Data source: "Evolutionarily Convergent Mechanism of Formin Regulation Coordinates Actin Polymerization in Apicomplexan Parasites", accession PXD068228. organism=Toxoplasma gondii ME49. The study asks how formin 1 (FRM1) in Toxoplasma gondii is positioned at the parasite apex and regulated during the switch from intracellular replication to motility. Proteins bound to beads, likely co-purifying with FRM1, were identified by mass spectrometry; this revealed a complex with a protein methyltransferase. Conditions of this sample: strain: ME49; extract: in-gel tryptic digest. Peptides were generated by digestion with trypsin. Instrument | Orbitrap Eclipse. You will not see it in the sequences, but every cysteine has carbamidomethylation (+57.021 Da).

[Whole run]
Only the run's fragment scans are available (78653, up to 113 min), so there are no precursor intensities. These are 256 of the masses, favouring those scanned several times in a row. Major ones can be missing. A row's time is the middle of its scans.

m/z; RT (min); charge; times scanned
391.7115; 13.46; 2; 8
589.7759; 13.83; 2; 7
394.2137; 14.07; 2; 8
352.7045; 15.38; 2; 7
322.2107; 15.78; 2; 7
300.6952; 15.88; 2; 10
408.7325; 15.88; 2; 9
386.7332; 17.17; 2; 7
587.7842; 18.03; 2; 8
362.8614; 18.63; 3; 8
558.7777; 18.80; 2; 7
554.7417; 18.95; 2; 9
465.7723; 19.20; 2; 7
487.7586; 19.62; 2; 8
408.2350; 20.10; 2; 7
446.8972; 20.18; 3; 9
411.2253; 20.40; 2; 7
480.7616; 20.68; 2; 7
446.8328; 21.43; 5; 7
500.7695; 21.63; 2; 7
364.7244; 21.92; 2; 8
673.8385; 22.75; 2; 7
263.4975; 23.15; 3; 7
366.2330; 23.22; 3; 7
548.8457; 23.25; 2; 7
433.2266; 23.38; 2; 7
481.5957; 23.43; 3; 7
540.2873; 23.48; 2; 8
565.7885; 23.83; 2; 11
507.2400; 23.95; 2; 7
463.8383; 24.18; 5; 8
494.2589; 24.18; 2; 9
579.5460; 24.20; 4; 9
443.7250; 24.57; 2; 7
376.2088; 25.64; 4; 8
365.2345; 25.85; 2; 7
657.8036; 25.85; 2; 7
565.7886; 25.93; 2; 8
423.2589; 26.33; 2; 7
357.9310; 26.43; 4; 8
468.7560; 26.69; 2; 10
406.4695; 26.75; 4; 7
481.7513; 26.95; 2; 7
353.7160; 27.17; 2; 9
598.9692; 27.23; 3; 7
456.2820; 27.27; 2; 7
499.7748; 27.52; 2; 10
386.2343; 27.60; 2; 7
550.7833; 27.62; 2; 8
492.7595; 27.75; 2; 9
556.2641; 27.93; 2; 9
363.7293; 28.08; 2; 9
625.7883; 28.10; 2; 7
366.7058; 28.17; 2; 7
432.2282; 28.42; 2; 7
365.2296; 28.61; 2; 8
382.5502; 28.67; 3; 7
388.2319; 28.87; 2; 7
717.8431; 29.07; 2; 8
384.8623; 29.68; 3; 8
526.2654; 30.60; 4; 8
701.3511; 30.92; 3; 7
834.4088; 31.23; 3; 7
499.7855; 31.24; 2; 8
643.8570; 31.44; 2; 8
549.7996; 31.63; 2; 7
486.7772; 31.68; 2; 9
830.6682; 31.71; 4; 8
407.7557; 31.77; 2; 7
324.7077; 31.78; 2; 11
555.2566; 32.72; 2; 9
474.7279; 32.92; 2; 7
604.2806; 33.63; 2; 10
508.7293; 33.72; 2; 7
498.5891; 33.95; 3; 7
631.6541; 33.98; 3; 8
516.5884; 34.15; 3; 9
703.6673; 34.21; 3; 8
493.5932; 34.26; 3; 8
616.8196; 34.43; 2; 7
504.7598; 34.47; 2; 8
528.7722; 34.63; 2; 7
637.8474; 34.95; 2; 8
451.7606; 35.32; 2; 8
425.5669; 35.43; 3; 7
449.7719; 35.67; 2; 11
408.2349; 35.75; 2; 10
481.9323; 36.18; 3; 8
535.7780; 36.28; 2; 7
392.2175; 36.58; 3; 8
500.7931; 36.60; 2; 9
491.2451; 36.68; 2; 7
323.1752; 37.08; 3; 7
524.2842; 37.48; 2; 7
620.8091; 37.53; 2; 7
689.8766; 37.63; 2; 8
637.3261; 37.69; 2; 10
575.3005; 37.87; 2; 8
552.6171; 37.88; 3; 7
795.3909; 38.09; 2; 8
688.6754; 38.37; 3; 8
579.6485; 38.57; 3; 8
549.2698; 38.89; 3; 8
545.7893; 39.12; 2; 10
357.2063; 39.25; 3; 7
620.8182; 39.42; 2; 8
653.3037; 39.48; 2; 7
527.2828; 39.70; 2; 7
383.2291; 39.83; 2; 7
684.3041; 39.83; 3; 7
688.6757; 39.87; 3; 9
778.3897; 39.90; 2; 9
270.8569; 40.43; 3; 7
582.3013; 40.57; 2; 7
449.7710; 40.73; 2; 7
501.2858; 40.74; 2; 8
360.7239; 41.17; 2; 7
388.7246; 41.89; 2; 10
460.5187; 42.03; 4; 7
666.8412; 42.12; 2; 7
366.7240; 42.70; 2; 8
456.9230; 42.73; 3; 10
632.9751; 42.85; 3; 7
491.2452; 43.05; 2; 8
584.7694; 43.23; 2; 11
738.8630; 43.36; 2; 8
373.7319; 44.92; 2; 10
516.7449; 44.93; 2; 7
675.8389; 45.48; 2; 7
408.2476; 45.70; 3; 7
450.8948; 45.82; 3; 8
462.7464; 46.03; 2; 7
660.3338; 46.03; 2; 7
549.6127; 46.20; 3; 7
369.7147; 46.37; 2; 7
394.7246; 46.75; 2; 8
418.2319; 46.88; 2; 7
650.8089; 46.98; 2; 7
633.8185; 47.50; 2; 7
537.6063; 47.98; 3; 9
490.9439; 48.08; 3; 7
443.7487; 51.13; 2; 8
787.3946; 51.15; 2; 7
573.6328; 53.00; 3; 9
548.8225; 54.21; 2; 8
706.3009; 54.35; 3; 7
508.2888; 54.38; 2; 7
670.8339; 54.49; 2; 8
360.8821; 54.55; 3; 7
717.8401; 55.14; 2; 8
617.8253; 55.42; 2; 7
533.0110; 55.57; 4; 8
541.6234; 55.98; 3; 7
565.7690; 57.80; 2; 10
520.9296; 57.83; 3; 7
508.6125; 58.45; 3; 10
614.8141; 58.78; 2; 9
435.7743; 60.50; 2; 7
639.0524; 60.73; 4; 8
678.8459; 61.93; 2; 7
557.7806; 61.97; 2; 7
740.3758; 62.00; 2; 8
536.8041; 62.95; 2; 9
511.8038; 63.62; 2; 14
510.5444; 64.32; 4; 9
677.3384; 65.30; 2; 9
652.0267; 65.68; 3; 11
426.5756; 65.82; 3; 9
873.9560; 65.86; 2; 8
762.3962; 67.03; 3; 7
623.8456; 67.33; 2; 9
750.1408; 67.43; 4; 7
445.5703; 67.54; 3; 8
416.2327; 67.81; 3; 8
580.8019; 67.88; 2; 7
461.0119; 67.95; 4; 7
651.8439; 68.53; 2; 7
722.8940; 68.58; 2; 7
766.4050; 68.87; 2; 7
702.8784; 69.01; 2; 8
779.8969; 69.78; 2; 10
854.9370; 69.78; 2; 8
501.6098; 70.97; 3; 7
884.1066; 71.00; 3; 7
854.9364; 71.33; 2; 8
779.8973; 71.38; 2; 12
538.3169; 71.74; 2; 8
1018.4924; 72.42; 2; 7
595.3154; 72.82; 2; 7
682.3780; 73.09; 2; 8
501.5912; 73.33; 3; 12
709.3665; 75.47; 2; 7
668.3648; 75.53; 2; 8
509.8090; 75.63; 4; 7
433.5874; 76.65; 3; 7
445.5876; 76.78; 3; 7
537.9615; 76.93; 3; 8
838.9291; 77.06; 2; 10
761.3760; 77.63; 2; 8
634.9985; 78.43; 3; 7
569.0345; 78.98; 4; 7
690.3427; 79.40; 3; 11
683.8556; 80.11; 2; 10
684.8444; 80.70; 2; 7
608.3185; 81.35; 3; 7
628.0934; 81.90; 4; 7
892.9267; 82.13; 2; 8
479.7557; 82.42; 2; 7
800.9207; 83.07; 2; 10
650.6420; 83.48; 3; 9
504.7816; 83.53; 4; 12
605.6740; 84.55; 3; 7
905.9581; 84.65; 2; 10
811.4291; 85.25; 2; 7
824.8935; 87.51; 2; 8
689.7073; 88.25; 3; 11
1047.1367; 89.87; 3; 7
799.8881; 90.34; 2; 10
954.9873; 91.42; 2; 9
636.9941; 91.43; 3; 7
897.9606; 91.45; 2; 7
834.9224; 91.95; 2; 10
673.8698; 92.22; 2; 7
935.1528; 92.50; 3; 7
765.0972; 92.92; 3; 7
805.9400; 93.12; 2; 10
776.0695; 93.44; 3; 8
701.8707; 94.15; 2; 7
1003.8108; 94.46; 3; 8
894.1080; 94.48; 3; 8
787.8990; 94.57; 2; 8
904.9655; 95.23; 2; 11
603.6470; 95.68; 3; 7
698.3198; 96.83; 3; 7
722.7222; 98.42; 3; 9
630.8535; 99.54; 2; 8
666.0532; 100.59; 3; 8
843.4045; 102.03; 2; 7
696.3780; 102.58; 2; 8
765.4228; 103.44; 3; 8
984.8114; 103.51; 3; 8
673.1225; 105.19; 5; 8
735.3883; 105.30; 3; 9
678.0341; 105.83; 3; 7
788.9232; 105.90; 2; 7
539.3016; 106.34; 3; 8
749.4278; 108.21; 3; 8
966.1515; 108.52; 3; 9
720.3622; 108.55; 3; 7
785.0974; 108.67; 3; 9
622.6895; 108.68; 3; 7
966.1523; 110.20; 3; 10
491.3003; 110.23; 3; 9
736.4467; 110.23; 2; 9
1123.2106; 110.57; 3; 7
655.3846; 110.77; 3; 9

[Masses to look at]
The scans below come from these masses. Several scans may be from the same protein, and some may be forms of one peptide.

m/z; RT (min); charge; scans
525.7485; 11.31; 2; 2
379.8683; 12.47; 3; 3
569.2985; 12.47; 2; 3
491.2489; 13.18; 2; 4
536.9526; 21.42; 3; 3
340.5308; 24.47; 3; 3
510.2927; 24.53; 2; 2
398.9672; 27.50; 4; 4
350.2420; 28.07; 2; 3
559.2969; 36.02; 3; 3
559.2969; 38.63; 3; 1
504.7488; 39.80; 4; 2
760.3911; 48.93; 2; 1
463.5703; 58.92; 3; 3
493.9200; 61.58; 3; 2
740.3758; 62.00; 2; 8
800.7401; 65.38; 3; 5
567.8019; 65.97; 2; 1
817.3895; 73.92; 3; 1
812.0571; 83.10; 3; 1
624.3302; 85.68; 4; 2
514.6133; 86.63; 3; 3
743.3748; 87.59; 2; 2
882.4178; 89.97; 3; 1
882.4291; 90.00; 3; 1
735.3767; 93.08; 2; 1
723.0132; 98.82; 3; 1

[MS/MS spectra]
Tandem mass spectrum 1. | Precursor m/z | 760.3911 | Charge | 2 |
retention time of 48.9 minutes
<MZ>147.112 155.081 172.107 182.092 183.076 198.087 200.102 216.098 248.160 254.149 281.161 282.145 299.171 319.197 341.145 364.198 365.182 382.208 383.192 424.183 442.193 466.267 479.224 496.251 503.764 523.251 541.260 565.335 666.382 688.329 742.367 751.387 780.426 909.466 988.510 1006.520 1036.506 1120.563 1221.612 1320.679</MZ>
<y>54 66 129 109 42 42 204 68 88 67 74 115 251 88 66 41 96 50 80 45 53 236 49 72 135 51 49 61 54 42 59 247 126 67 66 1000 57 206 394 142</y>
Ions assigned: 147.112: y1; 172.107: a2; 182.092: b2-H2O; 183.076: b2-NH3; 198.087: int. TN-H2O; 200.102: b2; 216.098: int. TN; 248.160: y2; 281.161: b3-H2O; 282.145: b3-NH3; 299.171: b3; 319.197: y3; 341.145: int. NPE; 382.208: b4-H2O; 383.192: b4-NH3; 442.193: int. TNPE; 466.267: y4; 496.251: b5-H2O; 503.764: y9++; 541.260: int. PENTV; 565.335: y5; 666.382: y6; 688.329: int. PENTVF; 751.387: precursor-H2O++; 780.426: y7; 909.466: y8; 988.510: y9-H2O; 1006.520: y9; 1036.506: b10-H2O; 1120.563: y10; 1221.612: y11; 1320.679: y12
Peptide: QAVTNPENTVFATK (confidence 99%)
Protein: Heat shock protein (TGME49_251780, A0A125YYP6)

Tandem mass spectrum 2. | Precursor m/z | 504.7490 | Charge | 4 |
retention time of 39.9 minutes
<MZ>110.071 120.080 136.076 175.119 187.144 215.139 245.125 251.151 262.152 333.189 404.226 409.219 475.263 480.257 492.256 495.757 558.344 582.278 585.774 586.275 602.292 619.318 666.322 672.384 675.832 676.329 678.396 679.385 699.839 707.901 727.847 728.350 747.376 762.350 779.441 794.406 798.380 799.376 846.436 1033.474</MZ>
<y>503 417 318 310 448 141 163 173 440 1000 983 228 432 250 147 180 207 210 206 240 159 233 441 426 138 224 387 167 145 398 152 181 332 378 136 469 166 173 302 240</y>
Ions assigned: 110.071: immonium H; 120.080: immonium F; 136.076: immonium Y; 175.119: y1; 245.125: y2-NH3; 251.151: int. LH; 262.152: y2; 333.189: y3; 404.226: y4; 409.219: b4; 475.263: y5; 480.257: b5; 492.256: y10++; 582.278: y17+++; 585.774: b11++; 586.275: b11++ 13C; 602.292: y12++; 619.318: y7; 666.322: b7; 675.832: y13++; 676.329: y13++ 13C; 727.847: b14++; 728.350: b14++ 13C; 747.376: y8; 762.350: b15-H2O++; 846.436: y9; 1033.474: b10
Peptide: ASLHAADFGYHVQGSAAASR (confidence 99%)
Protein: Vacuolar proton translocating ATPase subunit, putative (TGME49_290720, S8F3H5)

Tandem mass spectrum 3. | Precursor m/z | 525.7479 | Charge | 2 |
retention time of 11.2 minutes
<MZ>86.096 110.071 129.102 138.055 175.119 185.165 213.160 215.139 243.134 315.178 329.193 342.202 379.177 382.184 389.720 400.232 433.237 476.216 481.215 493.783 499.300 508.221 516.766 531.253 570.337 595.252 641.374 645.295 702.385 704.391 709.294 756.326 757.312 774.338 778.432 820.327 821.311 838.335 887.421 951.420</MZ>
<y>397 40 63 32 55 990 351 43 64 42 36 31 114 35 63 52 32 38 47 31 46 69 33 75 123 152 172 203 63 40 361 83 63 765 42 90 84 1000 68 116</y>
Ions assigned: 86.096: immonium L/I; 175.119: y1; 185.165: a2; 213.160: b2; 215.139: int. IE-CO; 243.134: int. IE; 315.178: y3-CH4SO; 342.202: b3; 379.177: y3; 476.216: y8++; 508.221: y4; 531.253: y5-CH4SO; 595.252: y5; 645.295: y6-CH4SO; 709.294: y6; 774.338: y7-CH4SO; 820.327: y7-H2O; 821.311: y7-NH3; 838.335: y7; 887.421: y8-CH4SO; 951.420: y8
Peptide: VIENSEGM[+15.9949]R (confidence 99%)
Protein: Heat shock protein (TGME49_251780, A0A125YYP6)

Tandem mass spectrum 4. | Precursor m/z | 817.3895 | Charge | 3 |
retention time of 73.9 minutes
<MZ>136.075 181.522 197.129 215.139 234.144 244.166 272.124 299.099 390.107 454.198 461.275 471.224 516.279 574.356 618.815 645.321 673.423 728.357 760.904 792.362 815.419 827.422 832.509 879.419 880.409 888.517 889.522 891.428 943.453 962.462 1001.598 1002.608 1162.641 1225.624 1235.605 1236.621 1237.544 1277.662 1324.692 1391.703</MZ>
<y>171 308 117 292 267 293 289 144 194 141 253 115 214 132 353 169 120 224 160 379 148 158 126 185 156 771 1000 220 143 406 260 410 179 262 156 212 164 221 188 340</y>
Ions assigned: 244.166: y2; 272.124: b3; 516.279: y5; 645.321: y6; 728.357: y7-CH4SO; 792.362: y7; 891.428: y8; 962.462: y9
Peptide: GDVVGIDLGTTNSCVAVM[+15.9949]EGSQPK (confidence 90%)
Protein: Heat shock protein (TGME49_251780, A0A125YYP6)

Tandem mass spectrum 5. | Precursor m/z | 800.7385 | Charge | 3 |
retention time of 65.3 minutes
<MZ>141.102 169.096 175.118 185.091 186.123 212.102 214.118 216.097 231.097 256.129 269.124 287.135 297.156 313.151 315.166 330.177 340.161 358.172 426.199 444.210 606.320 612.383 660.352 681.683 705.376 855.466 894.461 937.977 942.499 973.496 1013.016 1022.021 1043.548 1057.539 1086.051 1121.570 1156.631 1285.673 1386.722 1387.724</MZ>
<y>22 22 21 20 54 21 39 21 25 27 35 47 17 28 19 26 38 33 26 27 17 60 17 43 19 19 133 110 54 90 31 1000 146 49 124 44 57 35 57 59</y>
Ions assigned: 141.102: int. AP-CO; 169.096: int. AP; 175.118: y1; 185.091: int. SP; 212.102: b3-H2O; 216.097: int. SAG; 256.129: int. PAS; 269.124: b4-H2O; 287.135: b4; 297.156: int. AGAP; 330.177: a5; 340.161: b5-H2O; 358.172: b5; 606.320: y6; 660.352: y12++; 894.461: y16++; 937.977: y17++; 973.496: y18++; 1013.016: y19-H2O++; 1022.021: y19++; 1057.539: y20++; 1086.051: y21++; 1121.570: y22++
Peptide: ASAGAPASPLEEERESLVVASSSR (confidence 90%)
Protein: Vacuolar proton translocating ATPase subunit, putative (TGME49_290720, S8F3H5)
Further peaks fit a co-eluting peptide: NVTEITSNEPNLLR, charge 2, m/z 800.42; its peaks: 214.118: b2; 315.166: b3; 444.210: b4; 612.383: y5; 855.466: y7; 942.499: y8; 1043.548: y9; 1156.631: y10; 1285.673: y11; 1386.722: y12

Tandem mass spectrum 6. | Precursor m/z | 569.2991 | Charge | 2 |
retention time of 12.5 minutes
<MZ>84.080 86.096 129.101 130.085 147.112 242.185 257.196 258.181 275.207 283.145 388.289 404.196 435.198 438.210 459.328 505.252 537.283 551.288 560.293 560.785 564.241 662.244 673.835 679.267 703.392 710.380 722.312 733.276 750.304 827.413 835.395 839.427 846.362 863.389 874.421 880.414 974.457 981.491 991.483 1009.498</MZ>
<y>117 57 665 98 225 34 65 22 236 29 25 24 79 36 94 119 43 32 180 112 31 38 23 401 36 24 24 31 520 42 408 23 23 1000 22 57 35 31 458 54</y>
Ions assigned: 84.080: immonium K-NH3; 86.096: immonium L/I; 129.101: y1-H2O; 130.085: y1-NH3; 147.112: y1; 242.185: int. IK; 257.196: y2-H2O; 258.181: y2-NH3; 275.207: y2; 388.289: y3; 435.198: b3; 459.328: y4; 560.293: precursor-H2O++; 560.785: precursor-NH3++; 564.241: b4; 662.244: b5-NH3; 679.267: b5; 703.392: y6; 722.312: a6; 733.276: b6-NH3; 750.304: b6; 835.395: a7; 846.362: b7-NH3; 863.389: b7; 974.457: b8-NH3; 981.491: y8; 991.483: b8
Peptide: RYDEDAIKK (confidence 99%)
Protein: Heat shock protein (TGME49_251780, A0A125YYP6)

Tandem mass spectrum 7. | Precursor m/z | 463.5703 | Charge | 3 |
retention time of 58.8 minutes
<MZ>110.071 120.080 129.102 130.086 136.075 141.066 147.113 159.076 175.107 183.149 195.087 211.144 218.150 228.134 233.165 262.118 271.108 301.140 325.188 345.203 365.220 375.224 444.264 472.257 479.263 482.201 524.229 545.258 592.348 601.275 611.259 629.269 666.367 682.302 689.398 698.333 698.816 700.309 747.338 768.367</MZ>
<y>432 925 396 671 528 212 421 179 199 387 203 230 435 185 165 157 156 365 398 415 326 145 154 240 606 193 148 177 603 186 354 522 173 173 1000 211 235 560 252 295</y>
Ions assigned: 110.071: immonium H; 120.080: immonium F; 129.102: y1-H2O; 130.086: y1-NH3; 147.113: y1; 159.076: a2; 183.149: int. PL-CO; 195.087: int. GH; 211.144: int. PL; 218.150: y2; 228.134: int. LN; 262.118: int. NF; 325.188: int. PLN; 345.203: y6++; 365.220: y3; 472.257: int. PLNF; 479.263: y4; 482.201: b5; 592.348: y5; 601.275: a6; 611.259: b6-H2O; 629.269: b6; 682.302: b7-H2O; 689.398: y6; 700.309: b7
Peptide: ADGHTFAPLNFAK (confidence 99%)
Protein: Vacuolar proton translocating ATPase subunit, putative (TGME49_290720, S8F3H5)

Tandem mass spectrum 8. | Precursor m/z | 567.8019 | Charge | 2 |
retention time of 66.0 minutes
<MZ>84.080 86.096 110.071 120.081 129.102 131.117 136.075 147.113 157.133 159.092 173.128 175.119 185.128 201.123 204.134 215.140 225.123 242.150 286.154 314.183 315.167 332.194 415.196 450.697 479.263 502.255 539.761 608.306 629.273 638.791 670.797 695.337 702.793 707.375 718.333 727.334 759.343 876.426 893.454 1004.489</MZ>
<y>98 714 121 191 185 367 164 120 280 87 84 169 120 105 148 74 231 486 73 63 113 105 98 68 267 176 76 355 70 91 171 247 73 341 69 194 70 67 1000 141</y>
Ions assigned: 84.080: immonium K-NH3; 86.096: immonium L/I; 120.081: immonium F; 129.102: y1-H2O; 147.113: y1; 159.092: immonium W; 204.134: y2; 225.123: b2-NH3; 242.150: b2; 286.154: int. WV; 314.183: y3-H2O; 315.167: y3-NH3; 332.194: y3; 415.196: int. WVE; 479.263: y4; 502.255: y8-H2O++; 608.306: y5; 707.375: y6; 876.426: y7-NH3; 893.454: y7; 1004.489: y8-NH3
Peptide: LQWVEFQGK (confidence 99%)
Protein: Vacuolar proton translocating ATPase subunit, putative (TGME49_290720, S8F3H5)

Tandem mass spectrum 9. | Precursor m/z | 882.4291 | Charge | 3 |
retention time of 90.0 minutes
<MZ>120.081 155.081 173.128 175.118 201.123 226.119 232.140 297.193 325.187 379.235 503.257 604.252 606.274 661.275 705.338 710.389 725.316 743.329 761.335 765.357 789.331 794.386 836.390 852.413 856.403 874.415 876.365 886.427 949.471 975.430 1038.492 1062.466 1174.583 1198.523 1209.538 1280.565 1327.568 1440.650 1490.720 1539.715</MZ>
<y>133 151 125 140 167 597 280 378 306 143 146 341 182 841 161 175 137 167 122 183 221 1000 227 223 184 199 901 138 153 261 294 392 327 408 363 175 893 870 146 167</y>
Ions assigned: 120.081: immonium F; 155.081: int. GP; 173.128: a2; 175.118: y1; 201.123: b2; 232.140: y2; 379.235: int. PPLA; 604.252: y5; 661.275: y6; 743.329: b8-H2O; 761.335: b8; 789.331: y7; 794.386: y15++; 856.403: b9-H2O; 874.415: b9; 876.365: y8; 886.427: y17++; 975.430: y9; 1062.466: y10; 1209.538: y11; 1280.565: y12; 1490.720: y14
Peptide: SLASEDSALPSPPLAFSVSQGPCDGR (confidence 90%)
Protein: Vacuolar proton translocating ATPase subunit, putative (TGME49_290720, S8F3H5)

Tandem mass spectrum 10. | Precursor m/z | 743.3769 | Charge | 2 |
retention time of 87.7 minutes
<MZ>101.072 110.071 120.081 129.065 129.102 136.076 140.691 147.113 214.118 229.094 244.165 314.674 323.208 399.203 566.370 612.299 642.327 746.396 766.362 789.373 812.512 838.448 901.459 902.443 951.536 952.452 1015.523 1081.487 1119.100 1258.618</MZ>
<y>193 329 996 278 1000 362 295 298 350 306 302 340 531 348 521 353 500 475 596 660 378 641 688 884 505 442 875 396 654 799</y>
Ions assigned: 101.072: a2; 120.081: immonium F; 129.065: b2; 129.102: y1-H2O; 147.113: y1; 642.327: y5; 789.373: y6; 838.448: y7-CH4SO; 902.443: y7; 1015.523: y8; 1258.618: y10
Peptide: GAVNELLM[+15.9949]FNSFK (confidence 99%)
Protein: Vacuolar proton translocating ATPase subunit, putative (TGME49_290720, S8F3H5)

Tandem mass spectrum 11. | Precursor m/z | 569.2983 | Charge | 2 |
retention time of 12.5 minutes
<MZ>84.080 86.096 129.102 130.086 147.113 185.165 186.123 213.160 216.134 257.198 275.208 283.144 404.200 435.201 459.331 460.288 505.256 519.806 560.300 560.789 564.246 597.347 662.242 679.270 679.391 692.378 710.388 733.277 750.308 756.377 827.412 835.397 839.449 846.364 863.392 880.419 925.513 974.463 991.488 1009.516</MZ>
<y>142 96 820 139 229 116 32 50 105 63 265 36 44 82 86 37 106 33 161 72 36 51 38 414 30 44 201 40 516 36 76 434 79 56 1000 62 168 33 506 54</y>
Same precursor as scan 6 and at about the same time. Recurring here: that scan's b4, b5, b6, b7, b8, y1, y2 and y4.
Ions assigned: 84.080: immonium K-NH3; 86.096: immonium L/I; 129.102: y1-H2O; 130.086: y1-NH3; 147.113: y1; 257.198: y2-H2O; 275.208: y2; 435.201: b3; 459.331: y4; 560.300: precursor-H2O++; 560.789: precursor-NH3++; 564.246: b4; 662.242: b5-NH3; 679.270: b5; 733.277: b6-NH3; 750.308: b6; 835.397: a7; 846.364: b7-NH3; 863.392: b7; 974.463: b8-NH3; 991.488: b8
Peptide: RYDEDAIKK (confidence 99%)
Protein: Heat shock protein (TGME49_251780, A0A125YYP6)

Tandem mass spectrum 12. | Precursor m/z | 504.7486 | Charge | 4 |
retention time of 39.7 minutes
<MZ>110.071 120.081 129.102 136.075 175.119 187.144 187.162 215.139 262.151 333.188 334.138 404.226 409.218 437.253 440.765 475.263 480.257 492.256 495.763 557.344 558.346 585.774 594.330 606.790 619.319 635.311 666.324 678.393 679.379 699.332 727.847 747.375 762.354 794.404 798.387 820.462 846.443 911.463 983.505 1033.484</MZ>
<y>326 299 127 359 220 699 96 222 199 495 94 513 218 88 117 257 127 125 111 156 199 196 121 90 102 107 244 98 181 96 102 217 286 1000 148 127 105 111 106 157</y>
Same precursor as scan 2 and at about the same time. Recurring here: that scan's y2, y3, y4, y5, y7, y8, y9 and y10++.
Ions assigned: 110.071: immonium H; 120.081: immonium F; 136.075: immonium Y; 175.119: y1; 262.151: y2; 333.188: y3; 334.138: int. ADF; 404.226: y4; 409.218: b4; 475.263: y5; 480.257: b5; 492.256: y10++; 585.774: b11++; 619.319: y7; 635.311: b12++; 666.324: b7; 699.332: b13++; 727.847: b14++; 747.375: y8; 762.354: b15-H2O++; 846.443: y9; 983.505: y10; 1033.484: b10
Peptide: ASLHAADFGYHVQGSAAASR (confidence 99%)
Protein: Vacuolar proton translocating ATPase subunit, putative (TGME49_290720, S8F3H5)

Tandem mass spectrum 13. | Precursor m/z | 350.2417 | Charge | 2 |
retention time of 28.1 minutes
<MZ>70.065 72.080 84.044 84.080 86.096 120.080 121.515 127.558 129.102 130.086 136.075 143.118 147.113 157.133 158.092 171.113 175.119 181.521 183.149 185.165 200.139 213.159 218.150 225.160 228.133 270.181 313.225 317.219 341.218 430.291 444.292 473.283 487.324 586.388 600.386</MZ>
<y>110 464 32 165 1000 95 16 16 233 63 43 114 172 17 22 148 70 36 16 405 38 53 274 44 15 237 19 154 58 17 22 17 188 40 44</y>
Ions assigned: 72.080: immonium V; 84.080: immonium K-NH3; 86.096: immonium L/I; 129.102: y1-H2O; 130.086: y1-NH3; 143.118: int. GI-CO; 147.113: y1; 171.113: int. GI; 185.165: a2; 200.139: y2-H2O; 213.159: b2; 218.150: y2; 270.181: b3; 317.219: y3; 341.218: int. GIVA; 487.324: y5; 586.388: y6
Peptide: LVGIVAK (confidence 99%)
Protein: Heat shock protein (TGME49_251780, A0A125YYP6)

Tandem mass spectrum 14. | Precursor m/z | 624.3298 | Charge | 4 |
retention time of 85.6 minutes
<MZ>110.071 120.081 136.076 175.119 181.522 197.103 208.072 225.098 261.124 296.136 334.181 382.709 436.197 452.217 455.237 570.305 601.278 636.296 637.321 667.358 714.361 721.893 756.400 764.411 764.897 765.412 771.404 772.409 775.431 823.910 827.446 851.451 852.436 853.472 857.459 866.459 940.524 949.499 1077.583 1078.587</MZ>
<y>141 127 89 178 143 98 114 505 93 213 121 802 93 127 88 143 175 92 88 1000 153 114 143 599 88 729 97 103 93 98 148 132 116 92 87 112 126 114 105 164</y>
Ions assigned: 110.071: immonium H; 120.081: immonium F; 175.119: y1; 197.103: a2; 225.098: b2; 296.136: b3; 334.181: y5++; 382.709: y6++; 436.197: b5-H2O; 570.305: y4; 601.278: b6; 667.358: y5; 714.361: b7; 764.411: y6; 764.897: b15-H2O++; 827.446: b8; 851.451: y7; 940.524: b9; 1077.583: b10
Peptide: SHASAFLLLHPPTSSPSPPTFFR (confidence 99%)
Protein: Vacuolar proton translocating ATPase subunit, putative (TGME49_290720, S8F3H5)

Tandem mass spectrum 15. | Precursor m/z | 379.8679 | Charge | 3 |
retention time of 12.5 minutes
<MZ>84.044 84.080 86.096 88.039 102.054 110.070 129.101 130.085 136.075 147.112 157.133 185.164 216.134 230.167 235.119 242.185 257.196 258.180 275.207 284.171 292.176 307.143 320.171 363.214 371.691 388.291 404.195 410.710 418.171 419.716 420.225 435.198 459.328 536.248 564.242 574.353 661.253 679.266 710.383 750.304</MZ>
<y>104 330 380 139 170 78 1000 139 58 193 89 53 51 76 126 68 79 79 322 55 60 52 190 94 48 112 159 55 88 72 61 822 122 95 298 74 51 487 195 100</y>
Same neutral mass as scan 11, at another charge and at about the same time. The peaks in common include that scan's b3, b4, b5, b6, y1, y2 and y4.
Ions assigned: 84.044: immonium E-H2O; 84.080: immonium K-NH3; 86.096: immonium L/I; 88.039: immonium D; 102.054: immonium E; 129.101: y1-H2O; 130.085: y1-NH3; 136.075: immonium Y; 147.112: y1; 230.167: y4++; 242.185: int. IK; 257.196: y2-H2O; 258.180: y2-NH3; 275.207: y2; 292.176: a2; 320.171: b2; 388.291: y3; 418.171: b3-NH3; 435.198: b3; 459.328: y4; 536.248: a4; 564.242: b4; 574.353: y5; 661.253: b5-H2O; 679.266: b5; 750.304: b6
Peptide: RYDEDAIKK (confidence 99%)
Protein: Heat shock protein (TGME49_251780, A0A125YYP6)

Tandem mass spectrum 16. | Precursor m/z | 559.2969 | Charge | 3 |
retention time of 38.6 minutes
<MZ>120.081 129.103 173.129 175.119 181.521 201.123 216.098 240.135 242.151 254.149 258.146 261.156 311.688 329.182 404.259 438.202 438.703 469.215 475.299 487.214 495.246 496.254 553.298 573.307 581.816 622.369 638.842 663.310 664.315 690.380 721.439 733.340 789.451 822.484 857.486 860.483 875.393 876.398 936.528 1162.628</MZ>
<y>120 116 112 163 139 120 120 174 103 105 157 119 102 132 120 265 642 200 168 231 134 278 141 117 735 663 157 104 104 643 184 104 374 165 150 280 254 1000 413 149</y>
Compared with scan 1, the neutral mass is about 156.10 Da heavier. Moved by the same mass: that scan's y2 to 404.259 (y3 here), y3 to 475.299 (y4 here), y4 to 622.369 (y5 here), y5 to 721.439 (y6 here), y6 to 822.484 (y7 here).
Ions assigned: 120.081: immonium F; 175.119: y1; 311.688: y5++; 404.259: y3; 475.299: y4; 496.254: b5-H2O; 553.298: precursor-H2O+++; 573.307: y10-NH3++; 581.816: y10++; 622.369: y5; 638.842: y11++; 721.439: y6; 822.484: y7; 936.528: y8; 1162.628: y10
Peptide: QAVTNPENTVFATKR (confidence 99%)
Protein: Heat shock protein (TGME49_251780, A0A125YYP6)
Further peaks fit a co-eluting peptide: GSLAVGSAALGSK, charge 2, m/z 559.31; its peaks: 258.146: b3; 329.182: b4; 690.380: y8; 789.451: y9; 860.483: y10

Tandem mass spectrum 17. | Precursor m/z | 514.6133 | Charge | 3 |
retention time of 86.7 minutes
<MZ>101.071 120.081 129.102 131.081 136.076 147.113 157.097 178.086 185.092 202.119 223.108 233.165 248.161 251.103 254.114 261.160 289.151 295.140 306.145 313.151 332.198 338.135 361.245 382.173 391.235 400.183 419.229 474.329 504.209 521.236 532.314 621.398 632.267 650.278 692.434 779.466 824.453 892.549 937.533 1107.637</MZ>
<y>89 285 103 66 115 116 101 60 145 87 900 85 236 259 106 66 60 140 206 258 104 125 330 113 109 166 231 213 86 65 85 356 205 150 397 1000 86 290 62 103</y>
Ions assigned: 101.071: immonium Q; 120.081: immonium F; 129.102: y1-H2O; 136.076: immonium Y; 147.113: y1; 157.097: int. SP-CO; 185.092: int. SP; 223.108: a2; 233.165: int. FI-CO; 248.161: y2; 251.103: b2; 261.160: int. FI; 295.140: int. PSQ-H2O; 306.145: int. SAF; 313.151: int. PSQ; 332.198: int. AFI; 338.135: b3; 361.245: y3; 400.183: int. SPSQ; 419.229: int. ISAF; 474.329: y4; 504.209: b5-H2O; 621.398: y5; 632.267: b6-H2O; 650.278: b6; 692.434: y6; 779.466: y7; 892.549: y8; 1107.637: y10
Peptide: SYSPSQISAFILTK (confidence 99%)
Protein: Heat shock protein (TGME49_251780, A0A125YYP6)

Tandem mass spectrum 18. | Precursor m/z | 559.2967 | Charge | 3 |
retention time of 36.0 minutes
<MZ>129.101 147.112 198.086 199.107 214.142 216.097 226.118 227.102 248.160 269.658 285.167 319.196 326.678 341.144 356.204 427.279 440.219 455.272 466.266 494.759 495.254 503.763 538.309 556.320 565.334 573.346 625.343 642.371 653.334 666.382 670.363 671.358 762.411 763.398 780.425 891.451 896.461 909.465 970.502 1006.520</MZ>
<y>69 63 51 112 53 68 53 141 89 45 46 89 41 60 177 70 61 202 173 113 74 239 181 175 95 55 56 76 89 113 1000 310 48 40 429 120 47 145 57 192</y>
Against scan 1, the neutral mass is about 156.10 Da heavier. Recurring here: that scan's y3, y4, y5, y6, y7, y8, y9 and y9++. Shifted by that mass: scan 1's b2 to 356.204 (b3 here), b3 to 455.272 (b4 here).
Ions assigned: 129.101: y1-H2O; 147.112: y1; 198.086: int. TN-H2O; 199.107: int. PE-CO; 216.097: int. TN; 227.102: int. PE; 248.160: y2; 269.658: b5-H2O++; 285.167: b2; 319.196: y3; 326.678: b6-H2O++; 341.144: int. NPE; 356.204: b3; 427.279: a4; 440.219: b8-NH3++; 455.272: b4; 466.266: y4; 494.759: y9-H2O++; 495.254: y9-NH3++; 503.763: y9++; 538.309: b5-H2O; 556.320: b5; 565.334: y5; 642.371: a6; 653.334: b6-NH3; 666.382: y6; 670.363: b6; 762.411: y7-H2O; 763.398: y7-NH3; 780.425: y7; 891.451: y8-H2O; 896.461: b8; 909.465: y8; 1006.520: y9
Peptide: RQAVTNPENTVFATK (confidence 99%)
Protein: Heat shock protein (TGME49_251780, A0A125YYP6)

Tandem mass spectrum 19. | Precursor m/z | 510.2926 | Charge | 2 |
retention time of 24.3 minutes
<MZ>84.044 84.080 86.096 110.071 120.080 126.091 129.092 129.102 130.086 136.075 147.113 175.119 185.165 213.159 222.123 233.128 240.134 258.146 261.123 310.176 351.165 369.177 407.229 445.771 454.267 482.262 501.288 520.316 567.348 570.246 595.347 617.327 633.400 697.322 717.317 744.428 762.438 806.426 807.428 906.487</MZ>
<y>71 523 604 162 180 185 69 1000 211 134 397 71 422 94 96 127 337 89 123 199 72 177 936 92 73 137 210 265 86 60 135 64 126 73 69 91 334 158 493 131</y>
Ions assigned: 84.044: immonium E-H2O; 84.080: immonium K-NH3; 86.096: immonium L/I; 129.102: y1-H2O; 130.086: y1-NH3; 136.075: immonium Y; 147.113: y1; 233.128: int. PY-CO; 240.134: b2-H2O; 258.146: b2; 261.123: int. PY; 310.176: y2; 369.177: b3-H2O; 407.229: y3; 445.771: y7++; 482.262: b4-H2O; 501.288: precursor-H2O++; 520.316: y4; 595.347: b5-H2O; 633.400: y5; 744.428: y6-H2O; 762.438: y6
Peptide: EKEILPYK (confidence 99%)
Protein: Heat shock protein (TGME49_251780, A0A125YYP6)

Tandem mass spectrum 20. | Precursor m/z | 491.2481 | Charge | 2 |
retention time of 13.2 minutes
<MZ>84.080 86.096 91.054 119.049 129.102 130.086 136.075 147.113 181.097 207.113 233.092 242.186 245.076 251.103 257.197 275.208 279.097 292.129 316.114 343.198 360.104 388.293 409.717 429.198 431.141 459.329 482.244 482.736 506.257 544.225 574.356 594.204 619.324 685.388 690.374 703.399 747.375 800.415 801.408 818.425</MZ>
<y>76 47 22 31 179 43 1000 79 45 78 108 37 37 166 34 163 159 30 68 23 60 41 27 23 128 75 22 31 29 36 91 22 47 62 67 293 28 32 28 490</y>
Compared with scan 15, this peptide measures about 156.10 Da lighter. The peaks in common include scan 15's y1, y2, y3, y4 and y5. Moved by the same mass: scan 15's b3 to 279.097 (b2 here), b6 to 594.204 (b5 here).
Ions assigned: 84.080: immonium K-NH3; 86.096: immonium L/I; 129.102: y1-H2O; 130.086: y1-NH3; 136.075: immonium Y; 147.113: y1; 242.186: int. IK; 245.076: int. DE; 251.103: a2; 257.197: y2-H2O; 275.208: y2; 279.097: b2; 316.114: int. EDA; 343.198: y6-H2O++; 360.104: int. DED; 388.293: y3; 409.717: y7++; 429.198: int. EDAI; 431.141: int. DEDA; 459.329: y4; 482.244: precursor-H2O++; 482.736: precursor-NH3++; 574.356: y5; 594.204: b5; 685.388: y6-H2O; 703.399: y6; 800.415: y7-H2O; 818.425: y7
Peptide: YDEDAIKK (confidence 99%)
Protein: Heat shock protein (TGME49_251780, A0A125YYP6)

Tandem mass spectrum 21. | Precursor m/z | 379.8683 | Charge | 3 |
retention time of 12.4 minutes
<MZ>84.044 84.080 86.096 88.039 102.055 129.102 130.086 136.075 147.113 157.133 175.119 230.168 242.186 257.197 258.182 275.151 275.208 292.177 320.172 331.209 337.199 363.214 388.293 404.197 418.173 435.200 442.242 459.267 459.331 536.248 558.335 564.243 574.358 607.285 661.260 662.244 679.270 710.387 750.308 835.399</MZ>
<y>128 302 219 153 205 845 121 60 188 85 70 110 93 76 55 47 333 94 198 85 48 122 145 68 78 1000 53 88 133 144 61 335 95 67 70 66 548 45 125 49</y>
Same neutral mass as scan 6, in a different charge state and at about the same time. The peaks in common include that scan's b3, b4, b5, b6, y1, y2, y3 and y4.
Ions assigned: 84.044: immonium E-H2O; 84.080: immonium K-NH3; 86.096: immonium L/I; 88.039: immonium D; 102.055: immonium E; 129.102: y1-H2O; 130.086: y1-NH3; 136.075: immonium Y; 147.113: y1; 230.168: y4++; 242.186: int. IK; 257.197: y2-H2O; 258.182: y2-NH3; 275.208: y2; 292.177: a2; 320.172: b2; 388.293: y3; 418.173: b3-NH3; 435.200: b3; 459.331: y4; 536.248: a4; 564.243: b4; 574.358: y5; 661.260: b5-H2O; 662.244: b5-NH3; 679.270: b5; 750.308: b6
Peptide: RYDEDAIKK (confidence 99%)
Protein: Heat shock protein (TGME49_251780, A0A125YYP6)

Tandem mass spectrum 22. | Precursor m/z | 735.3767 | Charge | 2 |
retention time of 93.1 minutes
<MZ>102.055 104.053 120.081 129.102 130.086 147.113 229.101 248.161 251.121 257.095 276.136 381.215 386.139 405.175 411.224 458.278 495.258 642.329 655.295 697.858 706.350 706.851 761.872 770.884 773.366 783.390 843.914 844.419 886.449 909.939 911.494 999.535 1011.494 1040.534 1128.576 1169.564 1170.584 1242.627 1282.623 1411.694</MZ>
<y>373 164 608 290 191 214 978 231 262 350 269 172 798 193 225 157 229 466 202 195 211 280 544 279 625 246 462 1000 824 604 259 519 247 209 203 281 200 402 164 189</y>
Relative to scan 10, this peptide measures about 16.00 Da lighter. Shared peaks include that scan's y1 and y5. Moved by the same mass: scan 10's y6 to 773.366, y7 to 886.449, y8 to 999.535, y10 to 1242.627.
Ions assigned: 102.055: immonium E; 104.053: immonium M; 120.081: immonium F; 129.102: y1-H2O; 130.086: y1-NH3; 147.113: y1; 381.215: y3; 495.258: y4; 642.329: y5; 697.858: y12-H2O++; 773.366: y6; 886.449: y7; 999.535: y8; 1128.576: y9; 1242.627: y10
Peptide: GAVNELLMFNSFK (confidence 99%)
Protein: Vacuolar proton translocating ATPase subunit, putative (TGME49_290720, S8F3H5)

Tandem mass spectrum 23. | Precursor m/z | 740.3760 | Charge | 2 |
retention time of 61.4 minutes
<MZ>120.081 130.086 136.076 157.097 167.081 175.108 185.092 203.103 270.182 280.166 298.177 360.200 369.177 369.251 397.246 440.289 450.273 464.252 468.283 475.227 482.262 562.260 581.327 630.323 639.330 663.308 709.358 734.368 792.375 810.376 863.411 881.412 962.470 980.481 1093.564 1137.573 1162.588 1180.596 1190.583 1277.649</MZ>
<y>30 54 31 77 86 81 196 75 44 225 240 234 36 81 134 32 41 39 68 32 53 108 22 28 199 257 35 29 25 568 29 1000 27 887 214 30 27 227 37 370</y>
Ions assigned: 120.081: immonium F; 175.108: a2; 185.092: b2-H2O; 203.103: b2; 280.166: int. PSI-H2O; 298.177: int. PSI; 360.200: y3; 369.177: b4-H2O; 397.246: int. PSIV; 468.283: int. PSIVA; 475.227: y4; 482.262: b5-H2O; 562.260: y5; 581.327: b6-H2O; 630.323: y12-H2O++; 639.330: y12++; 663.308: y6; 810.376: y7; 881.412: y8; 962.470: y9-H2O; 980.481: y9; 1093.564: y10; 1162.588: y11-H2O; 1180.596: y11; 1277.649: y12
Peptide: TTPSIVAFTSDGQR (confidence 99%)
Protein: Heat shock protein (TGME49_251780, A0A125YYP6)

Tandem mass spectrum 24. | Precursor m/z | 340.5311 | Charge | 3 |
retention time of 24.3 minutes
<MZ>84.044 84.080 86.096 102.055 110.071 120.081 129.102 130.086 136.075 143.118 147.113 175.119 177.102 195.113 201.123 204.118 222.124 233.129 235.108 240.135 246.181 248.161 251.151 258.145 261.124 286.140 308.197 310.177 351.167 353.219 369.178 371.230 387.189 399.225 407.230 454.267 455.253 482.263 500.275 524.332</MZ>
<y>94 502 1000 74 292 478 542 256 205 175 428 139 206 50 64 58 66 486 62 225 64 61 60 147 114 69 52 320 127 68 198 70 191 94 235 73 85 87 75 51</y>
Same neutral mass as scan 19, in a different charge state and at about the same time. Recurring here: that scan's b2, y1, y2 and y3.
Ions assigned: 84.044: immonium E-H2O; 84.080: immonium K-NH3; 86.096: immonium L/I; 102.055: a1; 129.102: y1-H2O; 130.086: y1-NH3; 136.075: immonium Y; 147.113: y1; 204.118: y3++; 233.129: int. PY-CO; 240.135: b2-H2O; 258.145: b2; 261.124: int. PY; 310.177: y2; 353.219: int. KEI-H2O; 369.178: b3-H2O; 371.230: int. KEI; 387.189: b3; 407.230: y3; 482.263: b4-H2O; 500.275: b4
Peptide: EKEILPYK (confidence 99%)
Protein: Heat shock protein (TGME49_251780, A0A125YYP6)

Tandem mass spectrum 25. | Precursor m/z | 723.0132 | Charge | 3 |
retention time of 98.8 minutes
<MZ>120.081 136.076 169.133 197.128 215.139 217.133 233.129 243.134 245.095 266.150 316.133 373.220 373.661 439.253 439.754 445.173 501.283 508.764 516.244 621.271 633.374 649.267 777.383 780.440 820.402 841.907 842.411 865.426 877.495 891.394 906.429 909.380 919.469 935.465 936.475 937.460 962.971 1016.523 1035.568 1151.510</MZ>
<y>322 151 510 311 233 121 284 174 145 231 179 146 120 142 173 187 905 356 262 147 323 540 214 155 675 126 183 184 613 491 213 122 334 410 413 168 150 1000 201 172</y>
Ions assigned: 120.081: immonium F; 136.076: immonium Y; 169.133: int. PV-CO; 197.128: int. PV; 215.139: a2; 243.134: b2; 245.095: int. PM[+15.9949]; 316.133: int. PM[+15.9949]A; 445.173: int. EPM[+15.9949]A; 501.283: y4; 508.764: y9++; 516.244: int. PVGFD; 649.267: int. PM[+15.9949]AEGF; 820.402: y7; 891.394: b8; 919.469: y8; 1016.523: y9; 1151.510: b10
Peptide: LEPM[+15.9949]AEGFPYPVGFDPAWK (confidence 90%)
Protein: Vacuolar proton translocating ATPase subunit, putative (TGME49_290720, S8F3H5)

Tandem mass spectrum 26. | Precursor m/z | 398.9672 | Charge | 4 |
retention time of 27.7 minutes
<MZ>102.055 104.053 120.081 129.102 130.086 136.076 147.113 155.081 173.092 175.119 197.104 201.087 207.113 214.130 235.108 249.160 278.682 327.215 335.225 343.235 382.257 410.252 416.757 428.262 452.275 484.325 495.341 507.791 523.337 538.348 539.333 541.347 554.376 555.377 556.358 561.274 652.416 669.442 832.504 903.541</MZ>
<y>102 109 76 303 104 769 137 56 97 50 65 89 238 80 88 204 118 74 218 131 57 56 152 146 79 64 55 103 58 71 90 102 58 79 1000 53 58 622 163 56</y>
Ions assigned: 102.055: immonium E; 104.053: immonium M; 129.102: y1-H2O; 130.086: y1-NH3; 136.076: immonium Y; 147.113: y1; 155.081: int. TA-H2O; 173.092: int. TA; 201.087: int. AE; 207.113: int. AY-CO; 214.130: int. GR; 235.108: int. AY; 278.682: y5++; 327.215: int. IGR; 335.225: y6++; 343.235: y3; 410.252: int. GRPV; 416.757: y7++; 452.275: y8++; 507.791: y9-H2O++; 539.333: y5-NH3; 556.358: y5; 561.274: b5; 652.416: y6-NH3; 669.442: y6; 832.504: y7; 903.541: y8
Peptide: MKETAEAYIGRPVK (confidence 99%)
Protein: Heat shock protein (TGME49_251780, A0A125YYP6)

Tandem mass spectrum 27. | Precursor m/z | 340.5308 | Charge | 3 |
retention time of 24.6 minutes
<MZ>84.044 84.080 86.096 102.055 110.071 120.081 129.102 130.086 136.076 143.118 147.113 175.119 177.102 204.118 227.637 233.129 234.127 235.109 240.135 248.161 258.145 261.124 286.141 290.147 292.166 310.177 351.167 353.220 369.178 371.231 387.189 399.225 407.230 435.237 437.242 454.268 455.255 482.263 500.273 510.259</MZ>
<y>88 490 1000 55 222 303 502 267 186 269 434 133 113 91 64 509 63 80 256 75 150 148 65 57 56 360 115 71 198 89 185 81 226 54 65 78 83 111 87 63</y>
The same neutral mass as scan 19, at another charge and at about the same time. Recurring here: scan 19's b2, y1, y2 and y3.
Ions assigned: 84.044: immonium E-H2O; 84.080: immonium K-NH3; 86.096: immonium L/I; 102.055: a1; 129.102: y1-H2O; 130.086: y1-NH3; 136.076: immonium Y; 147.113: y1; 204.118: y3++; 233.129: int. PY-CO; 240.135: b2-H2O; 258.145: b2; 261.124: int. PY; 292.166: y2-H2O; 310.177: y2; 353.220: int. KEI-H2O; 369.178: b3-H2O; 371.231: int. KEI; 387.189: b3; 407.230: y3; 437.242: b7++; 482.263: b4-H2O; 500.273: b4
Peptide: EKEILPYK (confidence 99%)
Protein: Heat shock protein (TGME49_251780, A0A125YYP6)

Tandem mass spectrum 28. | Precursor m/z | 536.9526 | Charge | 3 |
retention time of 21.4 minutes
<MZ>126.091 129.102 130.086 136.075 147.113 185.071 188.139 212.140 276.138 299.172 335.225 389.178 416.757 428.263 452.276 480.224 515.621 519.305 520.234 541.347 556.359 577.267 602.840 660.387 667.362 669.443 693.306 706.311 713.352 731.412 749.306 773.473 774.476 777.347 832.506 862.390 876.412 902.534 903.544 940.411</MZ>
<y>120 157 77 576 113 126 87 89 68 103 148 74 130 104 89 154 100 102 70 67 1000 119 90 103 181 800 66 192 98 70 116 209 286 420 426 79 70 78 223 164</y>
Relative to scan 26, the neutral mass is about 16.00 Da heavier. Shared peaks include scan 26's y1, y5, y6, y6++, y7, y7++, y8 and y8++. Shifted by that mass: that scan's b5 to 577.267.
Ions assigned: 129.102: y1-H2O; 130.086: y1-NH3; 136.075: immonium Y; 147.113: y1; 212.140: b2-CH4SO; 276.138: b2; 335.225: y6++; 389.178: b7++; 416.757: y7++; 452.276: y8++; 515.621: precursor-CH4SO+++; 556.359: y5; 577.267: b5; 602.840: y11++; 667.362: y12++; 669.443: y6; 706.311: b6; 713.352: b7-CH4SO; 731.412: y13++; 777.347: b7; 832.506: y7; 876.412: b8-CH4SO; 903.544: y8; 940.411: b8
Peptide: M[+15.9949]KETAEAYIGRPVK (confidence 99%)
Protein: Heat shock protein (TGME49_251780, A0A125YYP6)

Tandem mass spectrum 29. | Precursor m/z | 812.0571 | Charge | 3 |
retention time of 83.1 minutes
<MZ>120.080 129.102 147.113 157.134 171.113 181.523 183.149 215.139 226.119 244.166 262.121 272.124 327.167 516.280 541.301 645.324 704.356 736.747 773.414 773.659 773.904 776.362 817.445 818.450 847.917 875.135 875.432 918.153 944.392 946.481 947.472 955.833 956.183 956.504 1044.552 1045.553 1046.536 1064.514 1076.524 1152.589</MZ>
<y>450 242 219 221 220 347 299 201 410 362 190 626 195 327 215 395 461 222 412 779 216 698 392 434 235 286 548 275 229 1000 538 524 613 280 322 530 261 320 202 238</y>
Against scan 4, this peptide measures about 16.00 Da lighter. Recurring here: scan 4's b3, y2, y5 and y6. Moved by the same mass: that scan's y7 to 776.362, y8 to 875.432, y9 to 946.481.
Ions assigned: 129.102: y1-H2O; 147.113: y1; 244.166: y2; 272.124: b3; 516.280: y5; 541.301: b6; 645.324: y6; 776.362: y7; 875.432: y8; 946.481: y9
Peptide: GDVVGIDLGTTNSCVAVMEGSQPK (confidence 90%)
Protein: Heat shock protein (TGME49_251780, A0A125YYP6)

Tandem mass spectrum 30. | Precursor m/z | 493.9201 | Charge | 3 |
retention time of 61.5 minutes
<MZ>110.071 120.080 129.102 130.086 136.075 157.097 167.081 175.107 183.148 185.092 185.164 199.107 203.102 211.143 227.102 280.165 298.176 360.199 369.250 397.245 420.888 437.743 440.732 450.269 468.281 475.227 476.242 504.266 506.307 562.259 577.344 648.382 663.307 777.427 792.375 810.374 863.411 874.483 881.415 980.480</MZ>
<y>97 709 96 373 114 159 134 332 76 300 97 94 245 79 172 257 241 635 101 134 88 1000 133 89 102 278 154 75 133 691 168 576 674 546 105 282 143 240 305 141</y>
Same neutral mass as scan 23, at another charge and at about the same time. The peaks in common include scan 23's b2, y3, y4, y5, y6, y7, y8 and y9.
Ions assigned: 120.080: immonium F; 175.107: a2; 185.092: b2-H2O; 199.107: int. TP; 203.102: b2; 280.165: int. PSI-H2O; 298.176: int. PSI; 360.199: y3; 397.245: int. PSIV; 468.281: int. PSIVA; 475.227: y4; 562.259: y5; 663.307: y6; 810.374: y7; 863.411: y8-H2O; 881.415: y8; 980.480: y9
Peptide: TTPSIVAFTSDGQR (confidence 99%)
Protein: Heat shock protein (TGME49_251780, A0A125YYP6)

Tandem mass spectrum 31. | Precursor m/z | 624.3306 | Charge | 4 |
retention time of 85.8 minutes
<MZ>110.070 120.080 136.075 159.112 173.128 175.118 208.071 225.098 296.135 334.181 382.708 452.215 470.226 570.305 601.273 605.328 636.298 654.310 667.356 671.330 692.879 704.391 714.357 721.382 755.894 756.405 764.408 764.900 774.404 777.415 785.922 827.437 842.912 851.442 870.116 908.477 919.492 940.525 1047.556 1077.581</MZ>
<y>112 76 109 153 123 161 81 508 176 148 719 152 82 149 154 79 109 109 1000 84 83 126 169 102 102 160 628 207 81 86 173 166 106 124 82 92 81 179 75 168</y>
Same precursor as scan 14 and at about the same time. The peaks in common include scan 14's b10, y1, y4, y5, y5++, y6, y6++ and y7.
Ions assigned: 110.070: immonium H; 120.080: immonium F; 175.118: y1; 225.098: b2; 296.135: b3; 334.181: y5++; 382.708: y6++; 470.226: int. PPTSS; 570.305: y4; 601.273: b6; 667.356: y5; 714.357: b7; 721.382: b14-H2O++; 764.408: y6; 764.900: b15-H2O++; 827.437: b8; 851.442: y7; 940.525: b9; 1047.556: y19-H2O++; 1077.581: b10
Peptide: SHASAFLLLHPPTSSPSPPTFFR (confidence 99%)
Protein: Vacuolar proton translocating ATPase subunit, putative (TGME49_290720, S8F3H5)

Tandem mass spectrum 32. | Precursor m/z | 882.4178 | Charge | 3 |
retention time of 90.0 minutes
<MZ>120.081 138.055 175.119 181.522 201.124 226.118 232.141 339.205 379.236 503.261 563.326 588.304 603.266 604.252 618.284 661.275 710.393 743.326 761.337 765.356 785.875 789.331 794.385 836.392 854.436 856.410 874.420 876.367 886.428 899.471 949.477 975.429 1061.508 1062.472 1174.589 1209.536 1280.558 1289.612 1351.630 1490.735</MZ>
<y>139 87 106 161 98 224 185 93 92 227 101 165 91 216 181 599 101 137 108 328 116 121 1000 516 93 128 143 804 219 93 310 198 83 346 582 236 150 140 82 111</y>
The same precursor as scan 9 and at about the same time. Recurring here: scan 9's y7, y8, y9, y10, y11, y12, y15++ and y17++.
Ions assigned: 120.081: immonium F; 175.119: y1; 201.124: b2; 232.141: y2; 379.236: int. PPLA; 603.266: b6; 604.252: y5; 661.275: y6; 743.326: b8-H2O; 761.337: b8; 785.875: y15-NH3++; 789.331: y7; 794.385: y15++; 856.410: b9-H2O; 874.420: b9; 876.367: y8; 886.428: y17++; 975.429: y9; 1062.472: y10; 1209.536: y11; 1280.558: y12
Peptide: SLASEDSALPSPPLAFSVSQGPCDGR (confidence 90%)
Protein: Vacuolar proton translocating ATPase subunit, putative (TGME49_290720, S8F3H5)

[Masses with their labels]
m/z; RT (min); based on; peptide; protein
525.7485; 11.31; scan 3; VIENSEGM[+15.9949]R; Heat shock protein (A0A125YYP6)
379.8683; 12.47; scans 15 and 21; RYDEDAIKK; Heat shock protein (A0A125YYP6)
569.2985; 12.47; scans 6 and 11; RYDEDAIKK; Heat shock protein (A0A125YYP6)
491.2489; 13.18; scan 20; YDEDAIKK; Heat shock protein (A0A125YYP6)
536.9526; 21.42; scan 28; M[+15.9949]KETAEAYIGRPVK; Heat shock protein (A0A125YYP6)
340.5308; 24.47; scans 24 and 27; EKEILPYK; Heat shock protein (A0A125YYP6)
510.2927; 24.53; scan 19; EKEILPYK; Heat shock protein (A0A125YYP6)
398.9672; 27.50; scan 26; MKETAEAYIGRPVK; Heat shock protein (A0A125YYP6)
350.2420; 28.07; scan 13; LVGIVAK; Heat shock protein (A0A125YYP6)
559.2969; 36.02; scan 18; RQAVTNPENTVFATK; Heat shock protein (A0A125YYP6)
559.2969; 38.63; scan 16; QAVTNPENTVFATKR; Heat shock protein (A0A125YYP6)
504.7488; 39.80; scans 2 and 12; ASLHAADFGYHVQGSAAASR; Vacuolar proton translocating ATPase subunit, putative (S8F3H5)
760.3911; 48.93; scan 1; QAVTNPENTVFATK; Heat shock protein (A0A125YYP6)
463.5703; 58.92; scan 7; ADGHTFAPLNFAK; Vacuolar proton translocating ATPase subunit, putative (S8F3H5)
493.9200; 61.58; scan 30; TTPSIVAFTSDGQR; Heat shock protein (A0A125YYP6)
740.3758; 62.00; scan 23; TTPSIVAFTSDGQR; Heat shock protein (A0A125YYP6)
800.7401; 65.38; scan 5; ASAGAPASPLEEERESLVVASSSR; Vacuolar proton translocating ATPase subunit, putative (S8F3H5)
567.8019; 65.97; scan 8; LQWVEFQGK; Vacuolar proton translocating ATPase subunit, putative (S8F3H5)
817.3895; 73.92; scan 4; GDVVGIDLGTTNSCVAVM[+15.9949]EGSQPK; Heat shock protein (A0A125YYP6)
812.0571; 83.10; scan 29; GDVVGIDLGTTNSCVAVMEGSQPK; Heat shock protein (A0A125YYP6)
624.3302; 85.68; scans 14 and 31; SHASAFLLLHPPTSSPSPPTFFR; Vacuolar proton translocating ATPase subunit, putative (S8F3H5)
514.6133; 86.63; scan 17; SYSPSQISAFILTK; Heat shock protein (A0A125YYP6)
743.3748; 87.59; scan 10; GAVNELLM[+15.9949]FNSFK; Vacuolar proton translocating ATPase subunit, putative (S8F3H5)
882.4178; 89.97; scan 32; SLASEDSALPSPPLAFSVSQGPCDGR; Vacuolar proton translocating ATPase subunit, putative (S8F3H5)
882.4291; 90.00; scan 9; SLASEDSALPSPPLAFSVSQGPCDGR; Vacuolar proton translocating ATPase subunit, putative (S8F3H5)
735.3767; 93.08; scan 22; GAVNELLMFNSFK; Vacuolar proton translocating ATPase subunit, putative (S8F3H5)
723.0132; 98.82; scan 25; LEPM[+15.9949]AEGFPYPVGFDPAWK; Vacuolar proton translocating ATPase subunit, putative (S8F3H5)

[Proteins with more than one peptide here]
- Scans 1, 3, 4, 6, 11, 13, 15, 16, 17, 18, 19, 20, 21, 23, 24, 26, 27, 28, 29 and 30: 12 peptides of Heat shock protein (TGME49_251780, A0A125YYP6). These scans cover residues 107-176, 181-197 and 214-241 of its 728 residues.
- Scans 2, 5, 7, 8, 9, 10, 12, 14, 22, 25, 31 and 32: 8 peptides of Vacuolar proton translocating ATPase subunit, putative (TGME49_290720, S8F3H5). These scans cover residues 500-522, 669-700, 831-874, 888-913, 1032-1040 and 1044-1056 of its 1066 residues.